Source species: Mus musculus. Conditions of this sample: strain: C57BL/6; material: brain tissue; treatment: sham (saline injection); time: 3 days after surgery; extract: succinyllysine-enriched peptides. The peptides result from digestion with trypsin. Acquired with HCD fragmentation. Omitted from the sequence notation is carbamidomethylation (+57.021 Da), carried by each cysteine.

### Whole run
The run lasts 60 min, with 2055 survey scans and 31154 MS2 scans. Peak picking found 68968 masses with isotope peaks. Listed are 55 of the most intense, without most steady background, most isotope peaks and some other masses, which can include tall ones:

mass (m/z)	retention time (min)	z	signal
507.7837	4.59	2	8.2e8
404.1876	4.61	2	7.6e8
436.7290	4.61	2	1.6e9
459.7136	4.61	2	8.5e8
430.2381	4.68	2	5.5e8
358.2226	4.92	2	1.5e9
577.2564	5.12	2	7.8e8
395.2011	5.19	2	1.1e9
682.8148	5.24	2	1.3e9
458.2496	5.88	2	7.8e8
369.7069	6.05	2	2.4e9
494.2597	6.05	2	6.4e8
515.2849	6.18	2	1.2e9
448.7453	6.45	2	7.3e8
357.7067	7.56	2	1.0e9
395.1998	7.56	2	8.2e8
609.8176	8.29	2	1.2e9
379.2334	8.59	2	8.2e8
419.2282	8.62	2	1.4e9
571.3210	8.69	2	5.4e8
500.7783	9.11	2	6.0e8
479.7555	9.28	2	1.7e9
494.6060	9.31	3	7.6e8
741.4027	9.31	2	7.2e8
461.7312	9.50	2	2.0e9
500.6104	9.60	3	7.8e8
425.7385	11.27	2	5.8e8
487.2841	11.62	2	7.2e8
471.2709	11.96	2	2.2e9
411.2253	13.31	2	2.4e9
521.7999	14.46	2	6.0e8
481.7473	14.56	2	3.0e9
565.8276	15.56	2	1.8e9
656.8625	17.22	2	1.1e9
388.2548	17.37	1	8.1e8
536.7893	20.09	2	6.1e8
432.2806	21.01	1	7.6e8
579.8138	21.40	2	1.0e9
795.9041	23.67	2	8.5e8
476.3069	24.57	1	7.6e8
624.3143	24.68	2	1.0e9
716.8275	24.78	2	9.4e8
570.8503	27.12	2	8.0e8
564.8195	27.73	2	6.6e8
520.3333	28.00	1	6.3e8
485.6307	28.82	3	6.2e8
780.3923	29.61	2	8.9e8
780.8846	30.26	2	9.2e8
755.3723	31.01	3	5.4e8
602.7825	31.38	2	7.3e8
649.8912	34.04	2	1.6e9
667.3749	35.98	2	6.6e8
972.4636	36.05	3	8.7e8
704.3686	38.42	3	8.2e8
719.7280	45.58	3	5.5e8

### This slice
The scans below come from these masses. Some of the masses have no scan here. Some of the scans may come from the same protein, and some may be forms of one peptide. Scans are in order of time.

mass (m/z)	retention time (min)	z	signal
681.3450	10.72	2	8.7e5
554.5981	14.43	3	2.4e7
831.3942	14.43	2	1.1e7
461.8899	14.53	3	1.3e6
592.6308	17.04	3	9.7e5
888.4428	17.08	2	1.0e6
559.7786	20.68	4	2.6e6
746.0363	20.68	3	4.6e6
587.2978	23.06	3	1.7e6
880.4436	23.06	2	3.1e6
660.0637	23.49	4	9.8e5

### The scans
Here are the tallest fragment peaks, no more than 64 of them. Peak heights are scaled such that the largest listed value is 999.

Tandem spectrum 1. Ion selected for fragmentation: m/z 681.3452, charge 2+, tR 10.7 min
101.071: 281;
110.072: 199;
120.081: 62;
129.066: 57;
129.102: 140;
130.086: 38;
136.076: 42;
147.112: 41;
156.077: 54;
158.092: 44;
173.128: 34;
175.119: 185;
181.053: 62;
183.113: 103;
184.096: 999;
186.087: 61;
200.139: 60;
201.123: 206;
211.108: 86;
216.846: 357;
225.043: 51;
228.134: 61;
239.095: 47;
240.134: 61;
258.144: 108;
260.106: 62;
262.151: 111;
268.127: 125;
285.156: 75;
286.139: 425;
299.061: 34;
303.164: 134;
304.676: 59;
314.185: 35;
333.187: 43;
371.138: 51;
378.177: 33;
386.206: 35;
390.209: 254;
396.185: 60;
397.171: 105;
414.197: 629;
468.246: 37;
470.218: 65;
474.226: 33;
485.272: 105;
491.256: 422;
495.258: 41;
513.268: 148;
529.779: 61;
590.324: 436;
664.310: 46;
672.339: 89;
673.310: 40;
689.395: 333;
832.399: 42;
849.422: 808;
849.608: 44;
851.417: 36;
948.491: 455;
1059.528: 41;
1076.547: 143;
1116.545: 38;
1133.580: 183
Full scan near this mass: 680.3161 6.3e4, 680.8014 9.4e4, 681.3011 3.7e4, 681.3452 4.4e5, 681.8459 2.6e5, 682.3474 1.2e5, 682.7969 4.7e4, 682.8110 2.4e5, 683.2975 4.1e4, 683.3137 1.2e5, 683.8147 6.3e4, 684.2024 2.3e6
Call: K(+100.02)GQVCVVTGASR (high)
Source protein: Dehydrogenase/reductase SDR family member 1 (Dhrs1, Q99L04)
Peaks accounted for:
101.07: imm Q
129.07: int. GA
158.09: y1-NH3
175.12: y1
186.09: int. GQ
200.14: int. QV-CO
201.12: a1
228.13: int. QV
258.14: a2
260.11: int. VC
262.15: y2
268.13: b2-H2O
285.16: int. GQV
286.14: b2
333.19: y3
378.18: b6-NH3 2+
386.21: a3
390.21: y4
396.19: b3-H2O
397.17: b3-NH3
414.20: b3
474.23: y5-NH3
485.27: a4
491.26: y5
495.26: b4-H2O
513.27: b4
590.32: y6
672.34: precursor-H2O 2+
689.40: y7
832.40: y8-NH3
849.42: y8
948.49: y9
1059.53: y10-NH3
1076.55: y10
1116.55: y11-NH3
1133.58: y11

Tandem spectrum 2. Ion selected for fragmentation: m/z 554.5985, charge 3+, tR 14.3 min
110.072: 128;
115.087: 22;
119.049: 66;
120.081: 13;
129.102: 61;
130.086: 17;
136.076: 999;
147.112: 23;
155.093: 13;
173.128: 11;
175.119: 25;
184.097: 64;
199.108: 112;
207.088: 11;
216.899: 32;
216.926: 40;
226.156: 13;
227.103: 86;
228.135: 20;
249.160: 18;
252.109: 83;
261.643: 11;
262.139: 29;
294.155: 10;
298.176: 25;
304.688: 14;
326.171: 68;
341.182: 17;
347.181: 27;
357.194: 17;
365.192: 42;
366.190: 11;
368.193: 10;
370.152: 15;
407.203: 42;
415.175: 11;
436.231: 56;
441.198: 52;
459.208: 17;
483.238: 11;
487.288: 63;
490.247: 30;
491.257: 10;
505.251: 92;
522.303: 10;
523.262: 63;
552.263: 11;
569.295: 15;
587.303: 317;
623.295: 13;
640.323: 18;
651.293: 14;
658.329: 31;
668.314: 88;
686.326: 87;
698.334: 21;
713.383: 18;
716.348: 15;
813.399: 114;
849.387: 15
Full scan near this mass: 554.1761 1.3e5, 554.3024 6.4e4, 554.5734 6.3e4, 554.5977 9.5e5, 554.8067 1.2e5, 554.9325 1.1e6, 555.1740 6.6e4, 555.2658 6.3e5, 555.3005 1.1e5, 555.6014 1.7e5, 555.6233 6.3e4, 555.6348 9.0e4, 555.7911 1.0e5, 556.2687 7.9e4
Call: HNLASYYPEPK(+100.02)DK (very high)
Source protein: NADP-dependent malic enzyme, mitochondrial (Me3, Q8BMF3)
Peaks accounted for:
110.07: imm H
129.10: y1-H2O
130.09: y1-NH3
136.08: imm Y
147.11: y1
199.11: int. PE-CO
227.10: int. PE
228.14: int. NL
252.11: b2
262.14: y2
294.16: y4 2+
298.18: int. PK(+100.02)-CO
326.17: int. PK(+100.02)
347.18: b3-H2O
365.19: b3
407.20: y6 2+
436.23: b4
441.20: int. PK(+100.02)D
490.25: y3
505.25: b5-H2O
523.26: b5
552.26: int. PEPK(+100.02)
569.30: y4-H2O
587.30: y4
658.33: a6
668.31: b6-H2O
686.33: b6
698.33: y5-H2O
716.35: y5
813.40: y6
849.39: b7

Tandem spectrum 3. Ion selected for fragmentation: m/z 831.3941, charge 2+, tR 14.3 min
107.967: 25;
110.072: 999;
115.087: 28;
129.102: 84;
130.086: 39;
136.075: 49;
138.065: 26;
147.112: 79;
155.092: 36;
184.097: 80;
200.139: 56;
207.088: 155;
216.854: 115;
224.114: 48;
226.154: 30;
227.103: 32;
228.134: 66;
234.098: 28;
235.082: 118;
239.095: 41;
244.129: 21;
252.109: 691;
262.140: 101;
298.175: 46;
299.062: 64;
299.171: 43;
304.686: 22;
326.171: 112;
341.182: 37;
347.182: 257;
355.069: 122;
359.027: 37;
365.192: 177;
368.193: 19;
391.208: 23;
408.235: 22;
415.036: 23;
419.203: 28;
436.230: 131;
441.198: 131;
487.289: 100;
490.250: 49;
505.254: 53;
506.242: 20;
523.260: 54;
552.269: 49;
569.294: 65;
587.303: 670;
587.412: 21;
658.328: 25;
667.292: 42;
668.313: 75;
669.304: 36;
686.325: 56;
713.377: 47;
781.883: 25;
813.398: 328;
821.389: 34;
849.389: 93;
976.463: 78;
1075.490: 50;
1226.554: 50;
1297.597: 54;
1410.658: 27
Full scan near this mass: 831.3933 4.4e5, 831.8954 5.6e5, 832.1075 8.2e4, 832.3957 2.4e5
The same neutral mass as scan 2, at another charge and at about the same time. Recurring here: that scan's b5, b6, b7, y1, y2, y3, y4 and y6.
Call: HNLASYYPEPK(+100.02)DK (very high)
Source protein: NADP-dependent malic enzyme, mitochondrial (Me3, Q8BMF3)
Peaks accounted for:
110.07: imm H
129.10: y1-H2O
130.09: y1-NH3
136.08: imm Y
147.11: y1
200.14: int. NL-CO
224.11: a2
227.10: int. PE
228.13: int. NL
234.10: b2-H2O
235.08: b2-NH3
244.13: y2-H2O
252.11: b2
262.14: y2
298.18: int. PK(+100.02)-CO
299.17: int. NLA
326.17: int. PK(+100.02)
347.18: b3-H2O
365.19: b3
408.24: a4
419.20: b4-NH3
436.23: b4
441.20: int. PK(+100.02)D
490.25: y3
505.25: b5-H2O
523.26: b5
552.27: int. PEPK(+100.02)
569.29: y4-H2O
587.30: y4
658.33: a6
667.29: int. PEPK(+100.02)D
668.31: b6-H2O
669.30: b6-NH3
686.33: b6
813.40: y6
821.39: a7
849.39: b7
976.46: y7
1075.49: b9
1226.55: y9
1297.60: y10

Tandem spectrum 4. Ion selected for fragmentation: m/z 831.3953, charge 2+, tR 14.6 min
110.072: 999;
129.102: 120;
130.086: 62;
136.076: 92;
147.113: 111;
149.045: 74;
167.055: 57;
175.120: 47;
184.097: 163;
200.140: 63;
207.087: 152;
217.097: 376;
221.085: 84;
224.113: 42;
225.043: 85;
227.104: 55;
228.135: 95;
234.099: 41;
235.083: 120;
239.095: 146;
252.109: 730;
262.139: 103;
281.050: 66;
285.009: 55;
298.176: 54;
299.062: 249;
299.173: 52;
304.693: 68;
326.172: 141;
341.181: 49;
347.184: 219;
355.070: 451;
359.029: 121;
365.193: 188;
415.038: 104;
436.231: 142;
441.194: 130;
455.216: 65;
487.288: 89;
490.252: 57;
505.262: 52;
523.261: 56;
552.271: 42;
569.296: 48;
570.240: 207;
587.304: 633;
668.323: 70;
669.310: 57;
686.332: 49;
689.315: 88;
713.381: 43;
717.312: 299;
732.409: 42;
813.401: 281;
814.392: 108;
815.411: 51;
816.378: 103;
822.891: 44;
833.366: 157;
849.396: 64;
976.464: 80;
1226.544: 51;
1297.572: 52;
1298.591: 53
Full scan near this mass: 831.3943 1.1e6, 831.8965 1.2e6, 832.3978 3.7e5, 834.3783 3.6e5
Same neutral mass as scan 2, in a different charge state and at about the same time. Recurring here: that scan's b5, b6, b7, y1, y2, y3, y4 and y6.
Call: HNLASYYPEPK(+100.02)DK (very high)
Source protein: NADP-dependent malic enzyme, mitochondrial (Me3, Q8BMF3)
Peaks accounted for:
110.07: imm H
129.10: y1-H2O
130.09: y1-NH3
136.08: imm Y
147.11: y1
200.14: int. NL-CO
224.11: a2
227.10: int. PE
228.14: int. NL
234.10: b2-H2O
235.08: b2-NH3
252.11: b2
262.14: y2
298.18: int. PK(+100.02)-CO
299.17: int. NLA
326.17: int. PK(+100.02)
347.18: b3-H2O
365.19: b3
436.23: b4
455.22: int. EPK(+100.02)
490.25: y3
523.26: b5
552.27: int. PEPK(+100.02)
569.30: y4-H2O
570.24: int. EPK(+100.02)D
587.30: y4
668.32: b6-H2O
669.31: b6-NH3
686.33: b6
813.40: y6
822.89: precursor-NH3 2+
849.40: b7
976.46: y7
1226.54: y9

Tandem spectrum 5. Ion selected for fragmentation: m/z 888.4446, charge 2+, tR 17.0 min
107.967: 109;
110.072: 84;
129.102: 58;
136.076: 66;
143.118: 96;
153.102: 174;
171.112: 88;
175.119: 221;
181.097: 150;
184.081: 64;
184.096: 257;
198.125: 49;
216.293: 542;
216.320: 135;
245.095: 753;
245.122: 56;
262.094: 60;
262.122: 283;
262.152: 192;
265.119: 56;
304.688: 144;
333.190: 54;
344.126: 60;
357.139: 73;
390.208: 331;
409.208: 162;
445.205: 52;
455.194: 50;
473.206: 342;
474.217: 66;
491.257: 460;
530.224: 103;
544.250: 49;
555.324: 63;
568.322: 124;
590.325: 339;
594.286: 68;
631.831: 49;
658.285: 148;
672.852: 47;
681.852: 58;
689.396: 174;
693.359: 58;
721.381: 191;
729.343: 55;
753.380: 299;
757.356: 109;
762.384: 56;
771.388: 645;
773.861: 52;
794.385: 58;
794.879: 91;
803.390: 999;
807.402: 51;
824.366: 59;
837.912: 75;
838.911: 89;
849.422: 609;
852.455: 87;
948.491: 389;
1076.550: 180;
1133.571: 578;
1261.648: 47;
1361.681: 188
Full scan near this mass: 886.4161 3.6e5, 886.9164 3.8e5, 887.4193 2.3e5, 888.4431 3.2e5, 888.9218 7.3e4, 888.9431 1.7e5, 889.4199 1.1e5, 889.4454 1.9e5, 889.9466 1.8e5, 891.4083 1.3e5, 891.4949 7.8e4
Compared with scan 1, the neutral mass is about 414.20 Da heavier. Shared peaks include that scan's y4, y5, y6, y7, y8, y9, y10 and y11.
Call: VAPM(+15.99)K(+100.02)GQVCVVTGASR (very high)
Source protein: Dehydrogenase/reductase SDR family member 1 (Dhrs1, Q99L04)
Peaks accounted for:
143.12: a2
153.10: b2-H2O
171.11: b2
175.12: y1
245.10: int. PM(+15.99)
245.12: y2-NH3
262.15: y2
333.19: y3
390.21: y4
473.21: int. PM(+15.99)K(+100.02)
491.26: y5
530.22: int. PM(+15.99)K(+100.02)G
544.25: b9 2+
590.33: y6
658.29: int. PM(+15.99)K(+100.02)GQ
689.40: y7
757.36: int. PM(+15.99)K(+100.02)GQV
771.39: y14-CH4SO 2+
794.39: y14-H2O 2+
794.88: y14-NH3 2+
803.39: y14 2+
838.91: y15 2+
849.42: y8
948.49: y9
1076.55: y10
1133.57: y11
1361.68: y12

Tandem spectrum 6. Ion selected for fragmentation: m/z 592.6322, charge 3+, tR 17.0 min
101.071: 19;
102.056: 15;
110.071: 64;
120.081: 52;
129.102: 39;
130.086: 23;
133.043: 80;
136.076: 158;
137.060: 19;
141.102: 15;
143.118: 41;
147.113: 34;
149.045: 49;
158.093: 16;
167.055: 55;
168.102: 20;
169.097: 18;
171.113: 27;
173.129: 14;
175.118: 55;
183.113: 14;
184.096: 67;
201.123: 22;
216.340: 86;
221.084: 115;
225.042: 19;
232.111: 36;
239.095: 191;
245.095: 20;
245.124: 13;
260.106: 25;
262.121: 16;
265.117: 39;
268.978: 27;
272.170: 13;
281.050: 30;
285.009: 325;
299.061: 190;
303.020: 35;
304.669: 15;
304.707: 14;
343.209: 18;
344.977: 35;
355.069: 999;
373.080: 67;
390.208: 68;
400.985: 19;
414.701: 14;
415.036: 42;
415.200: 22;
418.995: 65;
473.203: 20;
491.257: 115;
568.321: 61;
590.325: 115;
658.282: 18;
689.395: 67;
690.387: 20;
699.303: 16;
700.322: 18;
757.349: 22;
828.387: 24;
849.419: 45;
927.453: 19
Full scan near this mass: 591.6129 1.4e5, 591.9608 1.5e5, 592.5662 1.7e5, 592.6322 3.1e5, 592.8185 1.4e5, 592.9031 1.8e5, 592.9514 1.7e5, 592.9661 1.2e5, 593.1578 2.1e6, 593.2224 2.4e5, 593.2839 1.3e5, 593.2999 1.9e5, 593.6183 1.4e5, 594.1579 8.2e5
Same neutral mass as scan 5, at another charge and at about the same time. Shared peaks include that scan's b2, y1, y4, y5, y6, y7 and y8.
Call: VAPM(+15.99)K(+100.02)GQVCVVTGASR (very high)
Source protein: Dehydrogenase/reductase SDR family member 1 (Dhrs1, Q99L04)
Peaks accounted for:
101.07: imm Q
133.04: imm C(cam)
143.12: a2
158.09: y1-NH3
171.11: b2
175.12: y1
245.12: y2-NH3
390.21: y4
414.70: b7 2+
415.20: b4
491.26: y5
590.33: y6
689.40: y7
700.32: b6
828.39: b7
849.42: y8
927.45: b8

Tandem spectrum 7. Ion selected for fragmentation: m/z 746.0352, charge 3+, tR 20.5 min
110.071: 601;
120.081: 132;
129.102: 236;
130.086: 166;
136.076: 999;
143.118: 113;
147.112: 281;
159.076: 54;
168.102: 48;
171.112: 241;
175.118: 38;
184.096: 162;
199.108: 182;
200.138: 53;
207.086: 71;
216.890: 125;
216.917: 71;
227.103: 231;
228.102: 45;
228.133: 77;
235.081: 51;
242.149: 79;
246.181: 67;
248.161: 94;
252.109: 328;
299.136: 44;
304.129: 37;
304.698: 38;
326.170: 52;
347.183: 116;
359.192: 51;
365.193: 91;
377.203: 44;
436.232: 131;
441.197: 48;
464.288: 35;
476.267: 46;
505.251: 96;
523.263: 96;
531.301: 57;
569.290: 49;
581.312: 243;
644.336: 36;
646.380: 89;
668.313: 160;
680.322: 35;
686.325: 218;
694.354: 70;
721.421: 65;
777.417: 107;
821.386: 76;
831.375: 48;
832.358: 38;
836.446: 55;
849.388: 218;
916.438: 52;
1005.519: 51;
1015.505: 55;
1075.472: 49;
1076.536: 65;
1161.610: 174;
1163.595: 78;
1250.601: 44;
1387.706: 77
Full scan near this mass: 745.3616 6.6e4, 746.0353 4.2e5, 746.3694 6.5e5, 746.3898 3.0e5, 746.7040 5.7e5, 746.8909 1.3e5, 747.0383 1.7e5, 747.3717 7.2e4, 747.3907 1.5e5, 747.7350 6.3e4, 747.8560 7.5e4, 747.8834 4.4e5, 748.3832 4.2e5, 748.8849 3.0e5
Compared with scan 4, the neutral mass is about 574.31 Da heavier. Recurring here: scan 4's b2, b3, b4, b5, b6, b7 and y1. Moved by the same mass: that scan's y2 to 836.45 (y7 here), y4 to 1161.61 (y9 here), y6 to 1387.71 (y11 here).
Call: HNLASYYPEPK(+100.02)DKEAFVK (very high)
Source protein: NADP-dependent malic enzyme, mitochondrial (Me3, Q8BMF3)
Peaks accounted for:
110.07: imm H
120.08: imm F
129.10: y1-H2O
130.09: y1-NH3
136.08: imm Y
147.11: y1
159.08: int. AS
199.11: int. PE-CO
200.14: int. NL-CO
227.10: int. PE
228.13: int. NL
235.08: b2-NH3
246.18: y2
252.11: b2
326.17: int. PK(+100.02)
347.18: b3-H2O
365.19: b3
436.23: b4
441.20: int. PK(+100.02)D
464.29: y4
505.25: b5-H2O
523.26: b5
569.29: int. PK(+100.02)DK
581.31: y9 2+
668.31: b6-H2O
686.33: b6
694.35: y11 2+
721.42: y6
821.39: a7
831.38: b7-H2O
832.36: b7-NH3
836.45: y7
849.39: b7
1075.47: b9
1161.61: y9
1387.71: y11

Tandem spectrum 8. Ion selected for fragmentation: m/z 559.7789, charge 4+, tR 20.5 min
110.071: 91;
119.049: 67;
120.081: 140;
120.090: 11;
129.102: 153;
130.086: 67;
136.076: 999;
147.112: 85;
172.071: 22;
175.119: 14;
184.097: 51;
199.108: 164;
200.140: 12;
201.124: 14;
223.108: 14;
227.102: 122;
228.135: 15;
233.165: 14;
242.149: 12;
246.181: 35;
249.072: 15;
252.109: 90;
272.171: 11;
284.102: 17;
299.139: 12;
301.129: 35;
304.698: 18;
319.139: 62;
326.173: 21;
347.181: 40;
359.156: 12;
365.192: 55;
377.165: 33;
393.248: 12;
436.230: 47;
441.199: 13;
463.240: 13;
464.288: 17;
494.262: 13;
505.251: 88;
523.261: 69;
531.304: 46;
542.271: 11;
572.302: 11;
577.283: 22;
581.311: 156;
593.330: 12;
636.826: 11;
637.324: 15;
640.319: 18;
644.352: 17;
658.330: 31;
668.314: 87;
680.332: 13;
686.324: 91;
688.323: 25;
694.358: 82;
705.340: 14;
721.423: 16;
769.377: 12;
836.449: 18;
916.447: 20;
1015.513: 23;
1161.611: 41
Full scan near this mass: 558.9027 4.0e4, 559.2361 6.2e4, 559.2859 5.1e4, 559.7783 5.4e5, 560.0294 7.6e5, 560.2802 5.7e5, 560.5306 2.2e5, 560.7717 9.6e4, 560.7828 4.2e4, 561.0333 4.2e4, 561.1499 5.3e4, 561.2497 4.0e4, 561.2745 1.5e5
The same neutral mass as scan 7, in a different charge state and at about the same time. Shared peaks include scan 7's y1, y2, y4, y6, y7, y9, y9 2+ and y11 2+.
Call: HNLASYYPEPK(+100.02)DKEAFVK (very high)
Source protein: NADP-dependent malic enzyme, mitochondrial (Me3, Q8BMF3)
Peaks accounted for:
110.07: imm H
120.08: imm F
129.10: y1-H2O
130.09: y1-NH3
136.08: imm Y
147.11: y1
199.11: int. PE-CO
200.14: int. NL-CO
227.10: int. PE
228.14: int. NL
246.18: y2
252.11: b2
326.17: int. PK(+100.02)
347.18: b3-H2O
365.19: b3
393.25: y3
436.23: b4
441.20: int. PK(+100.02)D
463.24: y11 3+
464.29: y4
505.25: b5-H2O
523.26: b5
572.30: y9-H2O 2+
581.31: y9 2+
593.33: y5
636.83: y10-H2O 2+
637.32: y10-NH3 2+
658.33: a6
668.31: b6-H2O
686.32: b6
694.36: y11 2+
721.42: y6
836.45: y7
1161.61: y9

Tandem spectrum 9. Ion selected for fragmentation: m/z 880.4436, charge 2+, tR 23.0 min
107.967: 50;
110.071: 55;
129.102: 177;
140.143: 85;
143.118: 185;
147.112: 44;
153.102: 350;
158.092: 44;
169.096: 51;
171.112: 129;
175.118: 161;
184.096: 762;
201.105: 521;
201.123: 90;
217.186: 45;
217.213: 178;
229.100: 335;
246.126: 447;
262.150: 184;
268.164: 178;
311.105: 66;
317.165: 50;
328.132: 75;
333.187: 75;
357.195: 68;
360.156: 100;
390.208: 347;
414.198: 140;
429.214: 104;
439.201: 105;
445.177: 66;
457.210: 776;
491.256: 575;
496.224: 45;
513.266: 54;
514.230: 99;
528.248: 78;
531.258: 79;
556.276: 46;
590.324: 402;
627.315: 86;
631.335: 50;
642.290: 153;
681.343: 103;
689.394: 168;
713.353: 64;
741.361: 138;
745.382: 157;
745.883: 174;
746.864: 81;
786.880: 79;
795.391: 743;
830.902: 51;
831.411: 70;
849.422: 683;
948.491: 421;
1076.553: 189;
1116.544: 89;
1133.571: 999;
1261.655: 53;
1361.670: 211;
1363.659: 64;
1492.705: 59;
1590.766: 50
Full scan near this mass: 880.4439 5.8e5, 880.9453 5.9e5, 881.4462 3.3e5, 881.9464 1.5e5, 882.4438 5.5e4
Compared with scan 5, this peptide measures about 16.00 Da lighter. Shared peaks include that scan's y5, y6, y7, y8, y9, y10, y11 and y12. Shifted by that mass, divided by the ion's charge: that scan's y14 2+ to 795.39, y15 2+ to 830.90.
Call: VAPMK(+100.02)GQVCVVTGASR (very high)
Source protein: Dehydrogenase/reductase SDR family member 1 (Dhrs1, Q99L04)
Peaks accounted for:
143.12: a2
153.10: b2-H2O
158.09: y1-NH3
169.10: int. AP
171.11: b2
175.12: y1
201.11: int. PM-CO
201.12: int. VT
229.10: int. PM
262.15: y2
268.16: b3
333.19: y3
360.16: int. MK(+100.02)
390.21: y4
414.20: int. K(+100.02)GQ
457.21: int. PMK(+100.02)
491.26: y5
513.27: int. K(+100.02)GQV
514.23: int. PMK(+100.02)G
528.25: int. APMK(+100.02)
590.32: y6
627.32: b5
642.29: int. PMK(+100.02)GQ
681.34: y12 2+
689.39: y7
741.36: b14-NH3 2+
746.86: y13 2+
786.88: y14-NH3 2+
795.39: y14 2+
830.90: y15 2+
831.41: y8-H2O
849.42: y8
948.49: y9
1076.55: y10
1116.54: y11-NH3
1133.57: y11
1361.67: y12

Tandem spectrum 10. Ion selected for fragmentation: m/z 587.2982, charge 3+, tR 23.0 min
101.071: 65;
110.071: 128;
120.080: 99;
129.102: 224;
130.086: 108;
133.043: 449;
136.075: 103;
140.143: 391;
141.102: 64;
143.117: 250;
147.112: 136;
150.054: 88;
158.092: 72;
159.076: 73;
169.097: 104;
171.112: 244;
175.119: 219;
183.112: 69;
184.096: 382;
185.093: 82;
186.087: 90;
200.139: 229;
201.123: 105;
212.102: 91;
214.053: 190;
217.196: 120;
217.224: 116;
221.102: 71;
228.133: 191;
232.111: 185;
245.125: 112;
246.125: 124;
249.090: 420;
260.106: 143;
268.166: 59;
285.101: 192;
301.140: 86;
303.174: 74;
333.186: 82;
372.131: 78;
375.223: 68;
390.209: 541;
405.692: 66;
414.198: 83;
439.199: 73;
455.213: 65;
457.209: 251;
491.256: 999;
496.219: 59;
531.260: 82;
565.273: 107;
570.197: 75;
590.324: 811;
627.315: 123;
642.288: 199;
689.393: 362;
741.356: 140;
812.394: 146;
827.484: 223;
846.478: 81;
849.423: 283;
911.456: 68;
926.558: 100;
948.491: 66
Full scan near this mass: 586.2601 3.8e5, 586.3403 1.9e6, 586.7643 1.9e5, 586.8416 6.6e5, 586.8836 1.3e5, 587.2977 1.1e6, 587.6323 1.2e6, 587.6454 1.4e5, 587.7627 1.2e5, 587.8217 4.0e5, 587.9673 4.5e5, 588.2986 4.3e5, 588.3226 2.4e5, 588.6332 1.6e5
The same neutral mass as scan 9, at another charge and at about the same time. Shared peaks include scan 9's y1, y3, y4, y5, y6, y7, y8 and y9.
Call: VAPMK(+100.02)GQVCVVTGASR (very high)
Source protein: Dehydrogenase/reductase SDR family member 1 (Dhrs1, Q99L04)
Peaks accounted for:
101.07: imm Q
133.04: imm C(cam)
141.10: int. AP-CO
143.12: a2
158.09: y1-NH3
159.08: int. TG
169.10: int. AP
171.11: b2
175.12: y1
183.11: int. VT-H2O
186.09: int. GQ
200.14: int. QV-CO
201.12: int. VT
228.13: int. QV
232.11: int. VC-CO
245.13: y2-NH3
260.11: int. VC
268.17: b3
333.19: y3
390.21: y4
414.20: int. K(+100.02)GQ
457.21: int. PMK(+100.02)
491.26: y5
590.32: y6
627.32: b5
642.29: int. PMK(+100.02)GQ
689.39: y7
741.36: b14-NH3 2+
812.39: b7
849.42: y8
911.46: b8
948.49: y9

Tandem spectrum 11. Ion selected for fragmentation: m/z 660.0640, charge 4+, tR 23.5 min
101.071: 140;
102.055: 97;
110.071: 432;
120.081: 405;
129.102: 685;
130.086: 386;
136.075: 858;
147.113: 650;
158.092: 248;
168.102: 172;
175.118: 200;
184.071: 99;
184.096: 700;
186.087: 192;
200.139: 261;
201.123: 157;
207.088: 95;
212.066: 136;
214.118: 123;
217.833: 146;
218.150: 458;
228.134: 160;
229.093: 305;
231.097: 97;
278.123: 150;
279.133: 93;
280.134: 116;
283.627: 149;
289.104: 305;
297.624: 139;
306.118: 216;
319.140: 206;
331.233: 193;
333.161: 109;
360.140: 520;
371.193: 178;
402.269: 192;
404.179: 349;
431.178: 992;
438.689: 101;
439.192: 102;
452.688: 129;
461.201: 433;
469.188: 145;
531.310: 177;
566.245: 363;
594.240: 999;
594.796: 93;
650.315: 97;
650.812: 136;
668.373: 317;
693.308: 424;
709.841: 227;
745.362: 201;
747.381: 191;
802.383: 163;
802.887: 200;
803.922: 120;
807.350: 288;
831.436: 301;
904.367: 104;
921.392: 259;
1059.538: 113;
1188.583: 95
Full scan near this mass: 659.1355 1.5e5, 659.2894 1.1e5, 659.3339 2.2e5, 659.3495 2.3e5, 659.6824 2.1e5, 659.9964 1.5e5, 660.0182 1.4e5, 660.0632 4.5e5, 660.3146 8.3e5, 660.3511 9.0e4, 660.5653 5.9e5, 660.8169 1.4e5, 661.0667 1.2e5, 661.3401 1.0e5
Call: no confident match

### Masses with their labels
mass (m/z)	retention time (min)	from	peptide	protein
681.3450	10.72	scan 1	K(+100.02)GQVCVVTGASR	Dhrs1
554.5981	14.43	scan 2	HNLASYYPEPK(+100.02)DK	Me3
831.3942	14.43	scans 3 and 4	HNLASYYPEPK(+100.02)DK	Me3
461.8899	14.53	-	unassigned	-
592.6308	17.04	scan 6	VAPM(+15.99)K(+100.02)GQVCVVTGASR	Dhrs1
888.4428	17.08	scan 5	VAPM(+15.99)K(+100.02)GQVCVVTGASR	Dhrs1
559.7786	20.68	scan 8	HNLASYYPEPK(+100.02)DKEAFVK	Me3
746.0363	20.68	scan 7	HNLASYYPEPK(+100.02)DKEAFVK	Me3
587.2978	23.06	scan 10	VAPMK(+100.02)GQVCVVTGASR	Dhrs1
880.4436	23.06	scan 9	VAPMK(+100.02)GQVCVVTGASR	Dhrs1
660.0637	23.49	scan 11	unassigned	-

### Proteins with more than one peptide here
- Scans 1, 5, 6, 9 and 10: 2 peptides of Dehydrogenase/reductase SDR family member 1 (Dhrs1, Q99L04). These scans cover residues 2-17 of its 313 residues.
- Scans 2, 3, 4, 7 and 8: 2 peptides of NADP-dependent malic enzyme, mitochondrial (Me3, Q8BMF3). These scans cover residues 559-576 of its 604 residues.